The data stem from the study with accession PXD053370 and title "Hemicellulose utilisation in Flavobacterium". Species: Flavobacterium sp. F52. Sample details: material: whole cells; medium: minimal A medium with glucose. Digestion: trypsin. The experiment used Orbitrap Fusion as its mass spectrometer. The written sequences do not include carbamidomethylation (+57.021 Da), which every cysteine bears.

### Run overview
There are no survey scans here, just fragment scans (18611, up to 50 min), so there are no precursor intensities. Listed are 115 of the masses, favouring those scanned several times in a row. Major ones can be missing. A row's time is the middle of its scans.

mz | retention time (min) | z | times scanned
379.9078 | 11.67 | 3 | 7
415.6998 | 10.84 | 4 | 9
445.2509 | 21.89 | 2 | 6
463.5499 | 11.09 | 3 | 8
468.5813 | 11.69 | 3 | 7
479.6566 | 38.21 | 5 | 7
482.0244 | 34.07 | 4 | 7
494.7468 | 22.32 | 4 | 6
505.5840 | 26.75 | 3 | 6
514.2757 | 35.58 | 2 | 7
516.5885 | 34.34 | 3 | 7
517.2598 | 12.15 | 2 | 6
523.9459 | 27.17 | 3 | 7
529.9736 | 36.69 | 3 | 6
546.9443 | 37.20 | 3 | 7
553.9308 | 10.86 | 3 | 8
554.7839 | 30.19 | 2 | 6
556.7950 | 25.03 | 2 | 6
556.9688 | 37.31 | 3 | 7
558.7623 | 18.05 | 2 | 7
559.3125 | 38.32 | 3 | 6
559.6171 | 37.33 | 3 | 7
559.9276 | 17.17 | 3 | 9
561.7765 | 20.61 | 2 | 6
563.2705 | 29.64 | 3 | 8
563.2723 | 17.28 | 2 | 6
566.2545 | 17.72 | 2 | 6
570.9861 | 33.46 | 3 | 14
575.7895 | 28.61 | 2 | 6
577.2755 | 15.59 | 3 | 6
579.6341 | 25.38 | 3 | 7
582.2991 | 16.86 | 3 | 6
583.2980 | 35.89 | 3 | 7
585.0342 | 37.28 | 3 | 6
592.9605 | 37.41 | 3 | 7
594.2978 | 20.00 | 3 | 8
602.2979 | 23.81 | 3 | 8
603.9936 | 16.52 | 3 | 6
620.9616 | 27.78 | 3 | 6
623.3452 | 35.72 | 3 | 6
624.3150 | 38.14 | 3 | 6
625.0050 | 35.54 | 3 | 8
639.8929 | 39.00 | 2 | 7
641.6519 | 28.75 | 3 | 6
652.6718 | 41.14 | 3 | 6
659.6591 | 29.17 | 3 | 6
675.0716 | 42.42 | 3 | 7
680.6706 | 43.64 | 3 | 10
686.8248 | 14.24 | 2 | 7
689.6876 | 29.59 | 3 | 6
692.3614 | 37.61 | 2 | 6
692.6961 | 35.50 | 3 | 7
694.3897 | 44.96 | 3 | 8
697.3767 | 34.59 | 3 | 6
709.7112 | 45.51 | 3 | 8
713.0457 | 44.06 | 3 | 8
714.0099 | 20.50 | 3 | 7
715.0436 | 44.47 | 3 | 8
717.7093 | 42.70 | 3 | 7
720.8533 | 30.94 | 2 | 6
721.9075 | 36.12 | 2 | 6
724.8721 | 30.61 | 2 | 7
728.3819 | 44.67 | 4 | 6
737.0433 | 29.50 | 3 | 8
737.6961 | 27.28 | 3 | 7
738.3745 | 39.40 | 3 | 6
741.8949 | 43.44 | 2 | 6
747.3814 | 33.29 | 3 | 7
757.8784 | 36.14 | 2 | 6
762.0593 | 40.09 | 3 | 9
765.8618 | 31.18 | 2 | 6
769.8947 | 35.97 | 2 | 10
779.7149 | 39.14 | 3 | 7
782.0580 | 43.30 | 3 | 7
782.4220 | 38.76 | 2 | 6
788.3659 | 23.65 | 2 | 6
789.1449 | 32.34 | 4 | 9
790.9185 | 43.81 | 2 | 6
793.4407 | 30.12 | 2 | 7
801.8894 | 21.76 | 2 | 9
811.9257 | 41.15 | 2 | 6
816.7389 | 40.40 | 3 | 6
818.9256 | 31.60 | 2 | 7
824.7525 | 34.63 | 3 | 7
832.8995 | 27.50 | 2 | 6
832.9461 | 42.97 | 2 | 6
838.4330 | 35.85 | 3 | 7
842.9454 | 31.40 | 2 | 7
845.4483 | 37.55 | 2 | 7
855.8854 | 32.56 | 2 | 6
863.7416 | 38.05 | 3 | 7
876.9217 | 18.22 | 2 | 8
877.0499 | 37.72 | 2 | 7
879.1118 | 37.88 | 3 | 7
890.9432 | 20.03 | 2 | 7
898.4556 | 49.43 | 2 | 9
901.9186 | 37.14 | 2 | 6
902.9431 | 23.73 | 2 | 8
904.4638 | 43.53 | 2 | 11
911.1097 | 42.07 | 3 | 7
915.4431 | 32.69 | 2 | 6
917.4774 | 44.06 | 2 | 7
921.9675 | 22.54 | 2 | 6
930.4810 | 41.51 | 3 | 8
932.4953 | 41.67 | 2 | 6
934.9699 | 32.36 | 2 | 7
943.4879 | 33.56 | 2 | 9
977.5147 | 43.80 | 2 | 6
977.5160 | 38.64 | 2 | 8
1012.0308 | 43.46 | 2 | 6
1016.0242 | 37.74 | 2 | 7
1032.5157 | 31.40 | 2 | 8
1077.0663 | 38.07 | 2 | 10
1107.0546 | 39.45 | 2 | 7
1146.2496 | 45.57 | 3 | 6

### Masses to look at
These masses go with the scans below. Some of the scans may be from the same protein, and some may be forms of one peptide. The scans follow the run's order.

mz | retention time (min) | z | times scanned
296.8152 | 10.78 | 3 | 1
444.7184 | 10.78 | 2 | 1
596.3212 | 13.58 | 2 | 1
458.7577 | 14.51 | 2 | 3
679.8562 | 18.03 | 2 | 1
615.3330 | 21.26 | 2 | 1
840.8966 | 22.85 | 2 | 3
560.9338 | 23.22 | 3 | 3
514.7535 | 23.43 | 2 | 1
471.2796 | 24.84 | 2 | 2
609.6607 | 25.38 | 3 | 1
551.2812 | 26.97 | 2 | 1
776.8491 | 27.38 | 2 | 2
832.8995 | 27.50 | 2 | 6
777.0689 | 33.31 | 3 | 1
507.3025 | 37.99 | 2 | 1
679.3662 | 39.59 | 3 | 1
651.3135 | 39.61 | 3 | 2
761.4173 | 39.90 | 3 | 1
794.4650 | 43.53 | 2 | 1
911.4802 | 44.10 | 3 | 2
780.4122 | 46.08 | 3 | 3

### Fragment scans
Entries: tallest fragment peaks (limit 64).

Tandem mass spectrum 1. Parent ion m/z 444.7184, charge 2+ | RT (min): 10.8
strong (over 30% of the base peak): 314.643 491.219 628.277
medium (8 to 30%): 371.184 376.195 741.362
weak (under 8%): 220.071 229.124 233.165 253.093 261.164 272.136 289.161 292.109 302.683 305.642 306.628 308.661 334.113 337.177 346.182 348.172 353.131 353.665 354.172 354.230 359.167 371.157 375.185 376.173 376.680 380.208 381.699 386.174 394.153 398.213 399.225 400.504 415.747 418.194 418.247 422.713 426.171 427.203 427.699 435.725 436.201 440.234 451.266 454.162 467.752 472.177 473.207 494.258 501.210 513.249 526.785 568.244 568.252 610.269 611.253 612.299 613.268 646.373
Matched peaks: 289.161 [y2]; 376.195 [y3]; 491.219 [y4]; 628.277 [y5]; 314.643 [y5++]; 741.362 [y6]; 371.184 [y6++]; 398.213 [b3]; 513.249 [b4]; 272.136 [y2-NH3]; 359.167 [y3-NH3]; 473.207 [y4-H2O]; 610.269 [y5-H2O]; 611.253 [y5-NH3]; 305.642 [y5-H2O++]; 380.208 [b3-H2O]; 233.165 [a2]; 436.201 [prec-NH3++]; 253.093 [int. HD]
Peptide matches:
1. FLHDSNR (high, 99%)
Source protein: D-isomer specific 2-hydroxyacid dehydrogenase (NU08_3913, A0A444VTN4, Flavobacterium anhuiense)

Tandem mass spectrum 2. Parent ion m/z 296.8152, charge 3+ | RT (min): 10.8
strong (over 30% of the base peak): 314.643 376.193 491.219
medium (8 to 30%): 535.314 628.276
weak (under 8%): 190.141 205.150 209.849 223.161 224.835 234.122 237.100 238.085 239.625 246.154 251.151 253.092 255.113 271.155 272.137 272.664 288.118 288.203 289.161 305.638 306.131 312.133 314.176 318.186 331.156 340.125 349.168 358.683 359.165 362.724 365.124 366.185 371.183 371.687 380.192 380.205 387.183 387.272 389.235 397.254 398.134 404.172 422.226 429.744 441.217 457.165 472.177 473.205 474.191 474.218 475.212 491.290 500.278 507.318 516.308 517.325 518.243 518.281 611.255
The same neutral mass as scan 1, at another charge and at about the same time. The peaks in common include that scan's y2, y3, y4, y5, y5++ and y6++.
Matched peaks: 289.161 [y2]; 376.193 [y3]; 491.219 [y4]; 628.276 [y5]; 314.643 [y5++]; 371.183 [y6++]; 272.137 [y2-NH3]; 359.165 [y3-NH3]; 473.205 [y4-H2O]; 474.191 [y4-NH3]; 611.255 [y5-NH3]; 305.638 [y5-H2O++]; 306.131 [y5-NH3++]; 380.205 [b3-H2O]; 251.151 [int. LH]; 253.092 [int. HD]; 340.125 [int. HDS]
Peptide matches:
1. FLHDSNR (high, 99%)
Source protein: D-isomer specific 2-hydroxyacid dehydrogenase (NU08_3913, A0A444VTN4, Flavobacterium anhuiense)

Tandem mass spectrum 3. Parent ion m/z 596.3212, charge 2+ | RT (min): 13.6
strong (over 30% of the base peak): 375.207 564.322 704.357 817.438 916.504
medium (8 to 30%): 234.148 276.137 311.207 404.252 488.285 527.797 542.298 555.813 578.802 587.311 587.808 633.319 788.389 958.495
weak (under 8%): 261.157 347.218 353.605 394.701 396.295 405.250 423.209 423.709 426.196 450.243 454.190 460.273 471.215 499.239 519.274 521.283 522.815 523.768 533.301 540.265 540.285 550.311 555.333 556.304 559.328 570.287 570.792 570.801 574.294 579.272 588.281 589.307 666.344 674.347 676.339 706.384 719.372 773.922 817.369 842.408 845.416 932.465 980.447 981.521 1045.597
Matched peaks: 234.148 [y2]; 404.252 [y4]; 519.274 [y5]; 633.319 [y6]; 704.357 [y7]; 817.438 [y8]; 916.504 [y9]; 522.815 [y10++]; 276.137 [b2]; 375.207 [b3]; 488.285 [b4]; 559.328 [b5]; 788.389 [b7]; 394.701 [b7++]; 845.416 [b8]; 423.209 [b8++]; 958.495 [b9]; 450.243 [y9-NH3++]; 311.207 [b3-CH4SO]; 542.298 [b5-NH3]; 564.322 [prec-CH4SO++]; 587.311 [prec-H2O++]; 587.808 [prec-NH3++]
Peptide matches:
1. M[Oxidation]KVLANDGISK (high, 99%)
Source protein: D-isomer specific 2-hydroxyacid dehydrogenase (NU08_3913, A0A444VTN4, Flavobacterium anhuiense)

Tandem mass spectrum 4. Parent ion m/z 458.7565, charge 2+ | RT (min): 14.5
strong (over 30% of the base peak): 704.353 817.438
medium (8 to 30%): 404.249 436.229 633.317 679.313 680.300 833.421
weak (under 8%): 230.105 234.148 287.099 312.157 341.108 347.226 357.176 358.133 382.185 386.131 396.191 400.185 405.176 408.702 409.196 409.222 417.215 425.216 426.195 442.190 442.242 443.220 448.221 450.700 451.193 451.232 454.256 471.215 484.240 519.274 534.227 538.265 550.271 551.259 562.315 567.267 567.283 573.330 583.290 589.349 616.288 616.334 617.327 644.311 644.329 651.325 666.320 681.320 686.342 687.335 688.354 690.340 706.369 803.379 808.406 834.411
Compared with scan 3, this peptide measures about 275.13 Da lighter. The peaks in common include scan 3's y4, y5, y6, y7 and y8.
Matched peaks: 347.226 [y3]; 404.249 [y4]; 519.274 [y5]; 633.317 [y6]; 704.353 [y7]; 817.438 [y8]; 409.222 [y8++]; 616.288 [y6-NH3]; 686.342 [y7-H2O]; 287.099 [int. NDG]; 358.133 [int. ANDG]
Peptide matches:
1. VLANDGISK (high, 99%)
Source protein: D-isomer specific 2-hydroxyacid dehydrogenase (NU08_3913, A0A444VTN4, Flavobacterium anhuiense)

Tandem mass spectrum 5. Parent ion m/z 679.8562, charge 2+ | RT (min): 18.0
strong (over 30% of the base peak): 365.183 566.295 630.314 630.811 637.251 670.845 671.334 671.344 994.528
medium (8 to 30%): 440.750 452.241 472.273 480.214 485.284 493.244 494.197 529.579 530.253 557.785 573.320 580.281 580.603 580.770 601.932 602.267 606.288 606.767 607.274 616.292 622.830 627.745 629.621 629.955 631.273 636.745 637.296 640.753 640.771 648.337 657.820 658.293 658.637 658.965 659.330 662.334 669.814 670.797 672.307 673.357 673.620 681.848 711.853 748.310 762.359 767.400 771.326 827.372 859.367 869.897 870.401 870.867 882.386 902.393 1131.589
Matched peaks: 365.183 [y3]; 480.214 [y4]; 1131.589 [y10]; 566.295 [y10++]; 622.830 [y11++]; 994.528 [b9]; 557.785 [y10-NH3++]; 670.845 [prec-H2O++]; 671.344 [prec-NH3++]
Peptide matches:
1. NLPVRPTTDMSK (fairly high, 85%)
2. NLPVRPTTDM[Oxidation]AK (very low, 5%)
Source protein: N6-adenine-specific methylase (NU08_2749, A0A444VX58, Flavobacterium anhuiense)

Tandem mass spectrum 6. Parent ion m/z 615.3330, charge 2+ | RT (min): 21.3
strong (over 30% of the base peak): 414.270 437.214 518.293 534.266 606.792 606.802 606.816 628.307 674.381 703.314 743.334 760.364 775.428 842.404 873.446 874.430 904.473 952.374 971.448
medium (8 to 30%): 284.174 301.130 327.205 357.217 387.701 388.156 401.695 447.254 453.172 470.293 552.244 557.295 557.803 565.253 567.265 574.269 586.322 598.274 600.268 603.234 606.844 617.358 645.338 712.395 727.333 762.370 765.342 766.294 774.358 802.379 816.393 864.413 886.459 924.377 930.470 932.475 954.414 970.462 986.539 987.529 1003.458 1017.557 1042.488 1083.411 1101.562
Matched peaks: 414.270 [y4]; 645.338 [y6]; 760.364 [y7]; 873.446 [y8]; 986.539 [y9]; 1101.562 [y10]; 357.217 [b3]; 470.293 [b4]; 816.393 [b7]; 970.462 [b9]; 628.307 [y6-NH3]; 743.334 [y7-NH3]; 606.816 [prec-NH3++]
Peptide matches:
1. KDIIDACPGIK (high, 99%)
Source protein: D-isomer specific 2-hydroxyacid dehydrogenase (NU08_3913, A0A444VTN4, Flavobacterium anhuiense)
Another precursor seems to contribute: DSERDYWMK [z=2] - 603.234 [b5]; 766.294 [b6]; 952.374 [b7]; 1083.411 [b8]

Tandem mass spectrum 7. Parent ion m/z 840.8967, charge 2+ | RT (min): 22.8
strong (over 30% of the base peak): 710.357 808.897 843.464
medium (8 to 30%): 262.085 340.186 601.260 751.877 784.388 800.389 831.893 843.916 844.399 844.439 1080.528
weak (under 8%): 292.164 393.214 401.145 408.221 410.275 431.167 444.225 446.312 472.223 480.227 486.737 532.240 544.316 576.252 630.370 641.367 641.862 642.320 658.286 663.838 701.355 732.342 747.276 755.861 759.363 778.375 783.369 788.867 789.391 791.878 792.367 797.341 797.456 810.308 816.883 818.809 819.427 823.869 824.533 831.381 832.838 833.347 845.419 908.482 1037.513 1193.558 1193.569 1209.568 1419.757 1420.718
Matched peaks: 908.482 [y8]; 1080.528 [y10]; 1209.568 [y11]; 710.357 [y13++]; 262.085 [b2]; 472.223 [b4]; 601.260 [b5]; 658.286 [b6]; 701.355 [y13-H2O++]; 408.221 [b4-CH4SO]; 444.225 [a4]; 808.897 [prec-CH4SO++]; 831.893 [prec-H2O++]; 340.186 [int. PLE]
Peptide matches:
1. NM[Oxidation]PLEGDSNFDGLKK (fairly high, 90%)
Source protein: D-isomer specific 2-hydroxyacid dehydrogenase (NU08_3913, A0A444VTN4, Flavobacterium anhuiense)

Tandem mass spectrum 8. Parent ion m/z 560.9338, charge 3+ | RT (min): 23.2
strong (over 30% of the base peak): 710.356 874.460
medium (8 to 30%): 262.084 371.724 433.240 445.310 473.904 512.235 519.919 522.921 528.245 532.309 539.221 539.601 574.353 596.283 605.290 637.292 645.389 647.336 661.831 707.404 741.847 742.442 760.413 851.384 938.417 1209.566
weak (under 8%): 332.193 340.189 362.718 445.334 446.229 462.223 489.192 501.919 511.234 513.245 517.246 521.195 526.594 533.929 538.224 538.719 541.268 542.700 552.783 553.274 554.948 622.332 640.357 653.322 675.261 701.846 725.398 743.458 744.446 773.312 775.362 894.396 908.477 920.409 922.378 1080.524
The same neutral mass as scan 7, in a different charge state and at about the same time. Recurring here: that scan's b2, y8, y10, y11 and y13++.
Matched peaks: 445.310 [y4]; 707.404 [y6]; 908.477 [y8]; 1080.524 [y10]; 1209.566 [y11]; 605.290 [y11++]; 661.831 [y12++]; 710.356 [y13++]; 473.904 [y13+++]; 522.921 [y14+++]; 262.084 [b2]; 773.312 [b7]; 446.229 [y8-NH3++]; 596.283 [y11-H2O++]; 653.322 [y12-NH3++]; 701.846 [y13-NH3++]; 775.362 [y14-NH3++]; 539.601 [prec-CH4SO+++]; 512.235 [int. PLEGD]
Peptide matches:
1. NM[Oxidation]PLEGDSNFDGLKK (high, 99%)
Source protein: D-isomer specific 2-hydroxyacid dehydrogenase (NU08_3913, A0A444VTN4, Flavobacterium anhuiense)

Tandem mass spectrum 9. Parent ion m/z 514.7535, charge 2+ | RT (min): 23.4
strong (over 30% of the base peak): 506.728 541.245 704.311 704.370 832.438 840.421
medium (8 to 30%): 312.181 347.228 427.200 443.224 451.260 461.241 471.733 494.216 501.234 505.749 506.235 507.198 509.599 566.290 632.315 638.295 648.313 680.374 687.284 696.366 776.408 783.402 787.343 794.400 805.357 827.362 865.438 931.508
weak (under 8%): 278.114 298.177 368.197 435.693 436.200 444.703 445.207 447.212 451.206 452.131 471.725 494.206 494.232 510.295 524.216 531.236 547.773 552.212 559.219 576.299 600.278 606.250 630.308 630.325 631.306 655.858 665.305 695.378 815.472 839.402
Matched peaks: 347.228 [y3]; 510.295 [y4]; 696.366 [y5]; 783.402 [y6]; 840.421 [y7]; 505.749 [prec-H2O++]; 506.235 [prec-NH3++]
Peptide matches:
1. STGSWYTVK (high, 99%)
Source protein: Small ribosomal subunit biogenesis GTPase RsgA (rsgA, A0A444W003, Flavobacterium anhuiense)

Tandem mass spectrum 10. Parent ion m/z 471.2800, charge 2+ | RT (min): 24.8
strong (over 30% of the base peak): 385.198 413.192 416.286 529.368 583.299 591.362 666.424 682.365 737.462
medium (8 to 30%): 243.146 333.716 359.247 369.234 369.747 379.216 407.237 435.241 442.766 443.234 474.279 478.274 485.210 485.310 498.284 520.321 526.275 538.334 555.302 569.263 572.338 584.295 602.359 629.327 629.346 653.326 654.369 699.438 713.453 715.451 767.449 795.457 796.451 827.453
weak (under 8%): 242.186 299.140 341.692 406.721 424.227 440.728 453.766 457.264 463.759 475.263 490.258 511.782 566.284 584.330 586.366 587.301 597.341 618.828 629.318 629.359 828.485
Matched peaks: 416.286 [y4]; 529.368 [y5]; 666.424 [y6]; 333.716 [y6++]; 737.462 [y7]; 369.234 [y7++]; 442.766 [y8++]; 413.192 [b4]; 526.275 [b5]; 583.299 [b6]; 682.365 [b7]; 795.457 [b8]; 242.186 [y2-H2O]; 385.198 [a4]; 555.302 [a6]; 654.369 [a7]; 767.449 [a8]; 407.237 [int. HIGV]
Peptide matches:
1. GFAHIGVLK (high, 99%)
Source protein: NTE family protein (SAMN02927916_1141, A0ABY0LDC9, Flavobacterium anhuiense)

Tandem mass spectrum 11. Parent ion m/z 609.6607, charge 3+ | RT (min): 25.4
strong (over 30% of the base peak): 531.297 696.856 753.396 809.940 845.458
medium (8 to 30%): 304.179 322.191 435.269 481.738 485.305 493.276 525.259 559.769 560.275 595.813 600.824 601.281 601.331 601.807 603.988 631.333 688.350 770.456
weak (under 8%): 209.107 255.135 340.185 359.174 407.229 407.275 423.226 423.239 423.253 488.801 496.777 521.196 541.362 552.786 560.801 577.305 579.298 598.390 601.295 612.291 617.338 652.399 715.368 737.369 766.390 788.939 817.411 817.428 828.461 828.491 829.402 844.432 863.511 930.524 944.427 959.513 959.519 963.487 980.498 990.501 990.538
Matched peaks: 541.362 [y4]; 770.456 [y6]; 990.538 [y8]; 531.297 [y9++]; 595.813 [y10++]; 631.333 [y11++]; 696.856 [y12++]; 753.396 [y13++]; 809.940 [y14++]; 845.458 [y15++]; 209.107 [b2]; 322.191 [b3]; 435.269 [b4]; 766.390 [b7]; 652.399 [y5-NH3]; 688.350 [y12-NH3++]; 304.179 [b3-H2O]; 407.275 [a4]; 603.988 [prec-NH3+++]
Peptide matches:
1. HALLMAEAGYTQPIRR (high, 99%)
Source protein: 3-hydroxyacyl-CoA dehydrogenase (NU08_0372, A0A444W4Y8, Flavobacterium anhuiense)

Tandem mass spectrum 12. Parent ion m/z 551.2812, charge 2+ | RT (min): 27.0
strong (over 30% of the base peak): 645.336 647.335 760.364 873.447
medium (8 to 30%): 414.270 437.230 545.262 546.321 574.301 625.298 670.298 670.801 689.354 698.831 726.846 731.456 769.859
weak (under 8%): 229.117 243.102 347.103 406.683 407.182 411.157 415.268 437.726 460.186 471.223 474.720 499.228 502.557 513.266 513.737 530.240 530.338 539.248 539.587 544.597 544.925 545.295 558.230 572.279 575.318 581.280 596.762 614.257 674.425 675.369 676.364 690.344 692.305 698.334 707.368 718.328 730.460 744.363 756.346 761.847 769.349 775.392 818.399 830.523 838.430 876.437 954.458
Compared with scan 6, this peptide measures about 128.10 Da lighter. Shared peaks include that scan's y4, y6, y7 and y8. Shifted by that mass: scan 6's b3 to 229.117 (b2 here).
Matched peaks: 414.270 [y4]; 574.301 [y5]; 645.336 [y6]; 760.364 [y7]; 873.447 [y8]; 437.230 [y8++]; 229.117 [b2]; 347.103 [int. DAC]; 460.186 [int. IDAC]
Peptide matches:
1. DIIDACPGIK (high, 99%)
Source protein: D-isomer specific 2-hydroxyacid dehydrogenase (NU08_3913, A0A444VTN4, Flavobacterium anhuiense)

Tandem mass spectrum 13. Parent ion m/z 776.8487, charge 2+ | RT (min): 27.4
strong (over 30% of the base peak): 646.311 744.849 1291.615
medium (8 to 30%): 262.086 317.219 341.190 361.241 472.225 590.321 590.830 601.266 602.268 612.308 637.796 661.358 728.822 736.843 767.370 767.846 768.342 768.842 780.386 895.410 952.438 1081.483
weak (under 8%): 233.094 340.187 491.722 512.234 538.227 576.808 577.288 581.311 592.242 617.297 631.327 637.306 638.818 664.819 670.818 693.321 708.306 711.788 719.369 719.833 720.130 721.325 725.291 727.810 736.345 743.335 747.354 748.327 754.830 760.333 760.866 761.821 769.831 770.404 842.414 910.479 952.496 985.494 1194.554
Against scan 7, this peptide measures about 128.10 Da lighter. Shared peaks include scan 7's b2, b4 and b5. Shifted by that mass, divided by the ion's charge: scan 7's y8 to 780.386 (y7 here), y10 to 952.438 (y9 here), y11 to 1081.483 (y10 here), y13++ to 646.311 (y12++ here).
Matched peaks: 317.219 [y3]; 780.386 [y7]; 895.410 [y8]; 952.438 [y9]; 1081.483 [y10]; 1194.554 [y11]; 1291.615 [y12]; 646.311 [y12++]; 719.833 [y13++]; 262.086 [b2]; 472.225 [b4]; 601.266 [b5]; 637.306 [y12-H2O++]; 637.796 [y12-NH3++]; 744.849 [prec-CH4SO++]; 767.846 [prec-H2O++]; 768.342 [prec-NH3++]; 340.187 [int. PLE]; 512.234 [int. PLEGD]; 768.842 [prec-NH3++ isotope]
Peptide matches:
1. NM[Oxidation]PLEGDSNFDGLK (high, 99%)
Source protein: D-isomer specific 2-hydroxyacid dehydrogenase (NU08_3913, A0A444VTN4, Flavobacterium anhuiense)

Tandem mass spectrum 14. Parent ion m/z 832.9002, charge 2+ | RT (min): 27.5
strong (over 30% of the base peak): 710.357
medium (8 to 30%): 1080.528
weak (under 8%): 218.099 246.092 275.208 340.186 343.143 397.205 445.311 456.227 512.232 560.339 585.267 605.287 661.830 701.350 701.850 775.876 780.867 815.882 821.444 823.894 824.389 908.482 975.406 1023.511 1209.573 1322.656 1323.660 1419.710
Against scan 7, the neutral mass is about 15.99 Da lighter. The peaks in common include that scan's y8, y10, y11 and y13++. Moved by the same mass: that scan's b2 to 246.092, b4 to 456.227, b5 to 585.267.
Matched peaks: 275.208 [y2]; 445.311 [y4]; 560.339 [y5]; 821.444 [y7]; 908.482 [y8]; 1023.511 [y9]; 1080.528 [y10]; 1209.573 [y11]; 605.287 [y11++]; 1322.656 [y12]; 661.830 [y12++]; 1419.710 [y13]; 710.357 [y13++]; 775.876 [y14++]; 246.092 [b2]; 343.143 [b3]; 456.227 [b4]; 585.267 [b5]; 701.350 [y13-H2O++]; 701.850 [y13-NH3++]; 218.099 [a2]; 823.894 [prec-H2O++]; 824.389 [prec-NH3++]; 340.186 [int. PLE]; 397.205 [int. PLEG]; 512.232 [int. PLEGD]; 1323.660 [y12 isotope]
Peptide matches:
1. NMPLEGDSNFDGLKK (high, 99%)
Source protein: D-isomer specific 2-hydroxyacid dehydrogenase (NU08_3913, A0A444VTN4, Flavobacterium anhuiense)

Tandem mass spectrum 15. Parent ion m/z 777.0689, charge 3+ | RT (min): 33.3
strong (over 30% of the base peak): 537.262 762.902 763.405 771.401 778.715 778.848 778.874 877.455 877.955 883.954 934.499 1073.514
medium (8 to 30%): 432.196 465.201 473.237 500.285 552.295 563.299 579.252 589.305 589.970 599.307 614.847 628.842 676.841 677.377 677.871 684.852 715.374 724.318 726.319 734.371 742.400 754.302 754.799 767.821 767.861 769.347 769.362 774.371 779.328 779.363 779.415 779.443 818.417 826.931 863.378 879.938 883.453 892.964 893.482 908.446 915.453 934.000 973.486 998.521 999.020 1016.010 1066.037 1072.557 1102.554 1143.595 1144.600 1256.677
Matched peaks: 579.252 [y5]; 726.319 [y6]; 863.378 [y7]; 432.196 [y7++]; 1073.514 [y9]; 537.262 [y9++]; 973.486 [y18++]; 734.371 [y21+++]; 1143.595 [b12]; 1256.677 [b13]; 628.842 [b13++]; 563.299 [b12-H2O++]; 1144.600 [b12 isotope]
Peptide matches:
1. KPGTLVTSNTSGIPIHFMSEGR (fairly high, 90%)
Source protein: 3-hydroxyacyl-CoA dehydrogenase (NU08_0372, A0A444W4Y8, Flavobacterium anhuiense)

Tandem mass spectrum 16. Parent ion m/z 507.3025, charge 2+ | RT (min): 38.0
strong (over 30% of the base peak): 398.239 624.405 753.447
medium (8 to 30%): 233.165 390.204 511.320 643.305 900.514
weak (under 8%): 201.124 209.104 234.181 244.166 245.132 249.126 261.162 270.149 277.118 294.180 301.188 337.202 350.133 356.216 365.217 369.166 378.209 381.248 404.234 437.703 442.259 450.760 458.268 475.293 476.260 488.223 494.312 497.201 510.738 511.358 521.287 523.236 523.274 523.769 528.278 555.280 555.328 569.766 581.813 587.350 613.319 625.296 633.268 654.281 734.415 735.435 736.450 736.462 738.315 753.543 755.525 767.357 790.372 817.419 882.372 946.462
Matched peaks: 244.166 [y2]; 301.188 [y3]; 398.239 [y4]; 511.320 [y5]; 624.405 [y6]; 753.447 [y7]; 900.514 [y8]; 450.760 [y8++]; 261.162 [b2]; 390.204 [b3]; 735.435 [y7-H2O]; 233.165 [a2]; 277.118 [int. FE]; 356.216 [int. EII]; 365.217 [int. IPGP]; 381.248 [int. IIPG]
Peptide matches:
1. LFEIIPGPK (high, 99%)
Source protein: 3-hydroxyacyl-CoA dehydrogenase (NU08_0372, A0A444W4Y8, Flavobacterium anhuiense)

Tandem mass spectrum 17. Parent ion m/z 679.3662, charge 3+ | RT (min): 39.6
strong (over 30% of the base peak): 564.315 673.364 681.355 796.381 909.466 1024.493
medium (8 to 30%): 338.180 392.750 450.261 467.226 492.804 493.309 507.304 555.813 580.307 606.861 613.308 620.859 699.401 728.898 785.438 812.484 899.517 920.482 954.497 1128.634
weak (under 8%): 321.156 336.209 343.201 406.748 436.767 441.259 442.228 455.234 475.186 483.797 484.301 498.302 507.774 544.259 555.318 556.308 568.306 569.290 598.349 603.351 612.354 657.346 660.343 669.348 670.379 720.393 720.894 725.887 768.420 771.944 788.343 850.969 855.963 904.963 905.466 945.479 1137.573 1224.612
Matched peaks: 338.180 [y2]; 467.226 [y3]; 580.307 [y4]; 681.355 [y5]; 796.381 [y6]; 909.466 [y7]; 455.234 [y7++]; 1024.493 [y8]; 1137.573 [y9]; 569.290 [y9++]; 1224.612 [y10]; 669.348 [y11++]; 725.887 [y12++]; 904.963 [y15++]; 954.497 [y16++]; 699.401 [b6]; 812.484 [b7]; 406.748 [b7++]; 899.517 [b8]; 450.261 [b8++]; 564.315 [b10++]; 620.859 [b11++]; 728.898 [b13++]; 785.438 [b14++]; 321.156 [y2-NH3]; 660.343 [y11-H2O++]; 568.306 [b5-H2O]; 441.259 [b8-H2O++]; 673.364 [prec-H2O+++]; 905.466 [y15++ isotope]
Peptide matches:
1. KVDKDILSLDLDTLEYR (high, 99%)
Source protein: 3-hydroxyacyl-CoA dehydrogenase (NU08_0372, A0A444W4Y8, Flavobacterium anhuiense)

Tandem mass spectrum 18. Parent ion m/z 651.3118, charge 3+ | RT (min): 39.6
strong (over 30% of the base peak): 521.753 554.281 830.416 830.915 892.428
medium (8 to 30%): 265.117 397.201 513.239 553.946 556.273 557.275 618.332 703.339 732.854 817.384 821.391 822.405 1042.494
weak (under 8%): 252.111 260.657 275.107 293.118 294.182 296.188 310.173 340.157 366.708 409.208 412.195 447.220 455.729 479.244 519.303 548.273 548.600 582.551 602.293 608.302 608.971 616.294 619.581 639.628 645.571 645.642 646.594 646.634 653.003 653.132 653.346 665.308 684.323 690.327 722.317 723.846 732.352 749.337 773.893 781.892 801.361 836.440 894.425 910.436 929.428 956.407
Matched peaks: 294.182 [y2]; 409.208 [y3]; 556.273 [y4]; 703.339 [y5]; 817.384 [y6]; 1042.494 [y8]; 521.753 [y8++]; 557.275 [y9++]; 732.352 [y13++]; 781.892 [y14++]; 830.416 [y15++]; 553.946 [y15+++]; 608.302 [y16+++]; 293.118 [b2]; 910.436 [b9]; 455.729 [b9++]; 513.239 [y8-NH3++]; 548.273 [y9-H2O++]; 723.846 [y13-NH3++]; 275.107 [b2-H2O]; 665.308 [b6-H2O]; 722.317 [b7-H2O]; 821.391 [b8-H2O]; 892.428 [b9-H2O]; 616.294 [b12-H2O++]; 690.327 [b13-NH3++]; 894.425 [b16-H2O++]; 265.117 [a2]; 645.642 [prec-NH3+++]; 252.111 [int. GHG]; 554.281 [y15+++ isotope]; 732.854 [y13++ isotope]; 830.915 [y15++ isotope]
Peptide matches:
1. EYPVGHGVAPQNFFDFK (high, 99%)
Source protein: Carboxylesterase 2 (estB_1, A0AAC9GGE1, Flavobacterium anhuiense)

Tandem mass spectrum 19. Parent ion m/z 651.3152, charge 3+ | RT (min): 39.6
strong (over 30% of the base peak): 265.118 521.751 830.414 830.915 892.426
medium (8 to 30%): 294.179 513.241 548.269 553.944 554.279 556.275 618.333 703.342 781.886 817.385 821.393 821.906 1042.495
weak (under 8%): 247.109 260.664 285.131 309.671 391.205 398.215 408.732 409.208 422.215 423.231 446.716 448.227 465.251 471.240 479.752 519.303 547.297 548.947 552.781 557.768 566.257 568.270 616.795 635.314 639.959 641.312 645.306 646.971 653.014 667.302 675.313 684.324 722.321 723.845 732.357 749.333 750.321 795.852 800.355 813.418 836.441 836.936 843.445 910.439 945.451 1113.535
The same precursor as scan 18 and at about the same time. Shared peaks include that scan's y5, y6, y8, y8++, y13++, y14++, y15++ and y15+++.
Matched peaks: 294.179 [y2]; 409.208 [y3]; 556.275 [y4]; 703.342 [y5]; 817.385 [y6]; 945.451 [y7]; 1042.495 [y8]; 521.751 [y8++]; 1113.535 [y9]; 635.314 [y11++]; 732.357 [y13++]; 781.886 [y14++]; 830.414 [y15++]; 553.944 [y15+++]; 910.439 [b9]; 800.355 [y6-NH3]; 513.241 [y8-NH3++]; 548.269 [y9-H2O++]; 723.845 [y13-NH3++]; 821.906 [y15-NH3++]; 722.321 [b7-H2O]; 821.393 [b8-H2O]; 892.426 [b9-H2O]; 446.716 [b9-H2O++]; 265.118 [a2]; 645.306 [prec-H2O+++]; 391.205 [int. PVGH]; 448.227 [int. PVGHG]; 547.297 [int. PVGHGV]; 554.279 [y15+++ isotope]; 830.915 [y15++ isotope]
Peptide matches:
1. EYPVGHGVAPQNFFDFK (high, 99%)
Source protein: Carboxylesterase 2 (estB_1, A0AAC9GGE1, Flavobacterium anhuiense)

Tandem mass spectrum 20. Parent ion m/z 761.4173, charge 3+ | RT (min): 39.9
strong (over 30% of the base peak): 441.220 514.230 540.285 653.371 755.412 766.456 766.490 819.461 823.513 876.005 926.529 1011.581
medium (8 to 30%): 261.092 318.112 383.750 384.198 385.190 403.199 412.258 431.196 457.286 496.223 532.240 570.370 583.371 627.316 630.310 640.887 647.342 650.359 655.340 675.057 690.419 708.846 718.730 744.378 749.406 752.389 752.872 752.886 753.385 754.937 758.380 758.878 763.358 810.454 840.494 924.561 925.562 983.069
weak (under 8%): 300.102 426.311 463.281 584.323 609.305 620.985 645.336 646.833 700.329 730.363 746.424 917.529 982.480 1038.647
Matched peaks: 457.286 [y4]; 570.370 [y5]; 766.490 [y7]; 383.750 [y7++]; 823.513 [y8]; 412.258 [y8++]; 924.561 [y9]; 583.371 [y11++]; 640.887 [y12++]; 690.419 [y13++]; 754.937 [y14++]; 819.461 [y15++]; 876.005 [y16++]; 926.529 [y17++]; 983.069 [y18++]; 1011.581 [y19++]; 261.092 [b2]; 318.112 [b3]; 431.196 [b4]; 532.240 [b5]; 730.363 [b13++]; 758.878 [b14++]; 746.424 [y14-NH3++]; 810.454 [y15-H2O++]; 917.529 [y17-H2O++]; 300.102 [b3-H2O]; 514.230 [b5-H2O]; 627.316 [b6-H2O]; 403.199 [a4]; 755.412 [prec-H2O+++]
Peptide matches:
1. EMGLTIEEVDKLTGPVIGRPK (high, 99%)
Source protein: 3-hydroxyacyl-CoA dehydrogenase (NU08_0372, A0A444W4Y8, Flavobacterium anhuiense)

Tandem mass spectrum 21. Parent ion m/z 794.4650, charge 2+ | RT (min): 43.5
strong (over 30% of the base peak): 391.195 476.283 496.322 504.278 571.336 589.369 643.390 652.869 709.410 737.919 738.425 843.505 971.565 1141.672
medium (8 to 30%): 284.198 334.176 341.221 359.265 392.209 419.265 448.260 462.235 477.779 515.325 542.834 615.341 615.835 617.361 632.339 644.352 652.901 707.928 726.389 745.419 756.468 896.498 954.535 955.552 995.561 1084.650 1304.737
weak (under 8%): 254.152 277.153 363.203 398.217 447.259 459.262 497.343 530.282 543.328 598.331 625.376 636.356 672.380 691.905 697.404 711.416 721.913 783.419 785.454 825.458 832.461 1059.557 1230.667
Matched peaks: 359.265 [y3]; 496.322 [y4]; 643.390 [y5]; 756.468 [y6]; 843.505 [y7]; 971.565 [y8]; 1084.650 [y9]; 542.834 [y9++]; 1141.672 [y10]; 571.336 [y10++]; 1304.737 [y11]; 652.869 [y11++]; 709.410 [y12++]; 737.919 [y13++]; 284.198 [b3]; 447.259 [b4]; 504.278 [b5]; 617.361 [b6]; 745.419 [b7]; 832.461 [b8]; 615.341 [b11++]; 954.535 [y8-NH3]; 477.779 [y8-NH3++]; 644.352 [y11-NH3++]; 419.265 [a4]; 476.283 [a5]; 589.369 [a6]; 785.454 [prec-H2O++]; 277.153 [int. IY]; 334.176 [int. GIY]; 391.195 [int. GIYG]; 398.217 [int. LFH]; 462.235 [int. YGIQ]; 738.425 [y13++ isotope]
Peptide matches:
1. IGIYGIQSLFHLVK (high, 99%)
Source protein: 3-hydroxyacyl-CoA dehydrogenase (NU08_0372, A0A444W4Y8, Flavobacterium anhuiense)

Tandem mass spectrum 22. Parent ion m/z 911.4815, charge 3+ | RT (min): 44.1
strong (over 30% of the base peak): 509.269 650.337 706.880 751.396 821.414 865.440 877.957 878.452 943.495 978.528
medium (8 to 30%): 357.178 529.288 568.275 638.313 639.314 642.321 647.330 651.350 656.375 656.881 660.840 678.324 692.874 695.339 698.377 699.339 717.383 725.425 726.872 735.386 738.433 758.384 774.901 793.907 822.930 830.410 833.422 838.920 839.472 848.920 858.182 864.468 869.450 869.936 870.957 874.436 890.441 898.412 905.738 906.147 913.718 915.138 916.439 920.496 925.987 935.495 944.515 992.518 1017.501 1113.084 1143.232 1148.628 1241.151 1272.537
Matched peaks: 509.269 [y4]; 638.313 [y5]; 751.396 [y6]; 865.440 [y7]; 978.528 [y8]; 1148.628 [y10]; 660.840 [y12++]; 717.383 [y13++]; 774.901 [y14++]; 838.920 [y15++]; 830.410 [b8]; 943.495 [b9]; 650.337 [b12++]; 706.880 [b13++]; 735.386 [b14++]; 821.414 [b16++]; 877.957 [b17++]; 726.872 [b14-NH3++]; 869.450 [b17-NH3++]; 925.987 [b18-NH3++]; 1241.151 [b23-H2O++]; 357.178 [int. IQD]; 878.452 [b17++ isotope]
Peptide matches:
1. KVWSNSGAIIQDLGDGILNLEFQSK (high, 99%)
Source protein: 3-hydroxyacyl-CoA dehydrogenase (NU08_0372, A0A444W4Y8, Flavobacterium anhuiense)

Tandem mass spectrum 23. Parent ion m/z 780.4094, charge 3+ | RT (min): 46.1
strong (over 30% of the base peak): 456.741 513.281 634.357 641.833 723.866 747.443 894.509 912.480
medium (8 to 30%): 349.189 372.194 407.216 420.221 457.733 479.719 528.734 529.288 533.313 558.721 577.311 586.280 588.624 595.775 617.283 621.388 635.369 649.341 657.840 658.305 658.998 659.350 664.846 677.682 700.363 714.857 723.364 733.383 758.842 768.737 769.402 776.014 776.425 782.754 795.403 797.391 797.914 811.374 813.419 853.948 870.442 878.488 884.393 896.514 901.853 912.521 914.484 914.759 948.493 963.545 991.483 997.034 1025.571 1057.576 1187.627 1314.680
Matched peaks: 349.189 [y3]; 420.221 [y4]; 533.313 [y5]; 634.357 [y6]; 747.443 [y7]; 894.509 [y8]; 1057.576 [y9]; 529.288 [y9++]; 1314.680 [y11]; 657.840 [y11++]; 586.280 [b5]; 813.419 [b7]; 407.216 [b7++]; 912.480 [b8]; 456.741 [b8++]; 1025.571 [b9]; 513.281 [b9++]; 577.311 [b10++]; 641.833 [b11++]; 723.364 [b12++]; 795.403 [b7-H2O]; 714.857 [b12-NH3++]
Peptide matches:
1. KNDVELNVLQEYFLTIAMAK (high, 99%)
Source protein: 3-hydroxyacyl-CoA dehydrogenase (NU08_0372, A0A444W4Y8, Flavobacterium anhuiense)

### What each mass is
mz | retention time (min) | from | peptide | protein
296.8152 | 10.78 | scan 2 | FLHDSNR | D-isomer specific 2-hydroxyacid dehydrogenase (A0A444VTN4)
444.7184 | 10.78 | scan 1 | FLHDSNR | D-isomer specific 2-hydroxyacid dehydrogenase (A0A444VTN4)
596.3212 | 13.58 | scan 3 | M[Oxidation]KVLANDGISK | D-isomer specific 2-hydroxyacid dehydrogenase (A0A444VTN4)
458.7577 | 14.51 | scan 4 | VLANDGISK | D-isomer specific 2-hydroxyacid dehydrogenase (A0A444VTN4)
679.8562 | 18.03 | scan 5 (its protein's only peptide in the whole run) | NLPVRPTTDMSK | N6-adenine-specific methylase (A0A444VX58) (rests on one peptide)
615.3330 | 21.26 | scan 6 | KDIIDACPGIK | D-isomer specific 2-hydroxyacid dehydrogenase (A0A444VTN4)
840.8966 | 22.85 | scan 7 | NM[Oxidation]PLEGDSNFDGLKK | D-isomer specific 2-hydroxyacid dehydrogenase (A0A444VTN4)
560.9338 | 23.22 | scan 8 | NM[Oxidation]PLEGDSNFDGLKK | D-isomer specific 2-hydroxyacid dehydrogenase (A0A444VTN4)
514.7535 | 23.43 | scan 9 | STGSWYTVK | rsgA
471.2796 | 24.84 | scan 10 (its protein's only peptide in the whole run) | GFAHIGVLK | NTE family protein (A0ABY0LDC9) (rests on one peptide)
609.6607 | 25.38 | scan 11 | HALLMAEAGYTQPIRR | 3-hydroxyacyl-CoA dehydrogenase (A0A444W4Y8)
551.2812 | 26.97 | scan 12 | DIIDACPGIK | D-isomer specific 2-hydroxyacid dehydrogenase (A0A444VTN4)
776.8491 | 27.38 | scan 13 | NM[Oxidation]PLEGDSNFDGLK | D-isomer specific 2-hydroxyacid dehydrogenase (A0A444VTN4)
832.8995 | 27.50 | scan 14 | NMPLEGDSNFDGLKK | D-isomer specific 2-hydroxyacid dehydrogenase (A0A444VTN4)
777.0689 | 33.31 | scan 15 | KPGTLVTSNTSGIPIHFMSEGR | 3-hydroxyacyl-CoA dehydrogenase (A0A444W4Y8)
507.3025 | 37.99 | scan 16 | LFEIIPGPK | 3-hydroxyacyl-CoA dehydrogenase (A0A444W4Y8)
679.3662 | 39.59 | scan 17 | KVDKDILSLDLDTLEYR | 3-hydroxyacyl-CoA dehydrogenase (A0A444W4Y8)
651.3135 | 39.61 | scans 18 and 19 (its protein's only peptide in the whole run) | EYPVGHGVAPQNFFDFK | Carboxylesterase 2 (A0AAC9GGE1) (rests on one peptide)
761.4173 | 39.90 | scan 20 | EMGLTIEEVDKLTGPVIGRPK | 3-hydroxyacyl-CoA dehydrogenase (A0A444W4Y8)
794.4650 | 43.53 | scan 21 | IGIYGIQSLFHLVK | 3-hydroxyacyl-CoA dehydrogenase (A0A444W4Y8)
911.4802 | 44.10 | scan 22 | KVWSNSGAIIQDLGDGILNLEFQSK | 3-hydroxyacyl-CoA dehydrogenase (A0A444W4Y8)
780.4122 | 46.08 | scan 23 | KNDVELNVLQEYFLTIAMAK | 3-hydroxyacyl-CoA dehydrogenase (A0A444W4Y8)

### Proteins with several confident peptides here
- Scans 1, 2, 3, 4, 6, 7, 8, 12, 13 and 14: 7 peptides of D-isomer specific 2-hydroxyacid dehydrogenase (NU08_3913, A0A444VTN4, Flavobacterium anhuiense). These scans cover residues 1-11, 56-66 and 115-136 of its 316 residues.
- Scans 11, 15, 16, 17, 20, 21, 22 and 23: 8 peptides of 3-hydroxyacyl-CoA dehydrogenase (NU08_0372, A0A444W4Y8, Flavobacterium anhuiense). These scans cover residues 127-148, 170-178, 213-247, 308-324, 476-500, 636-655 and 690-705 of its 796 residues.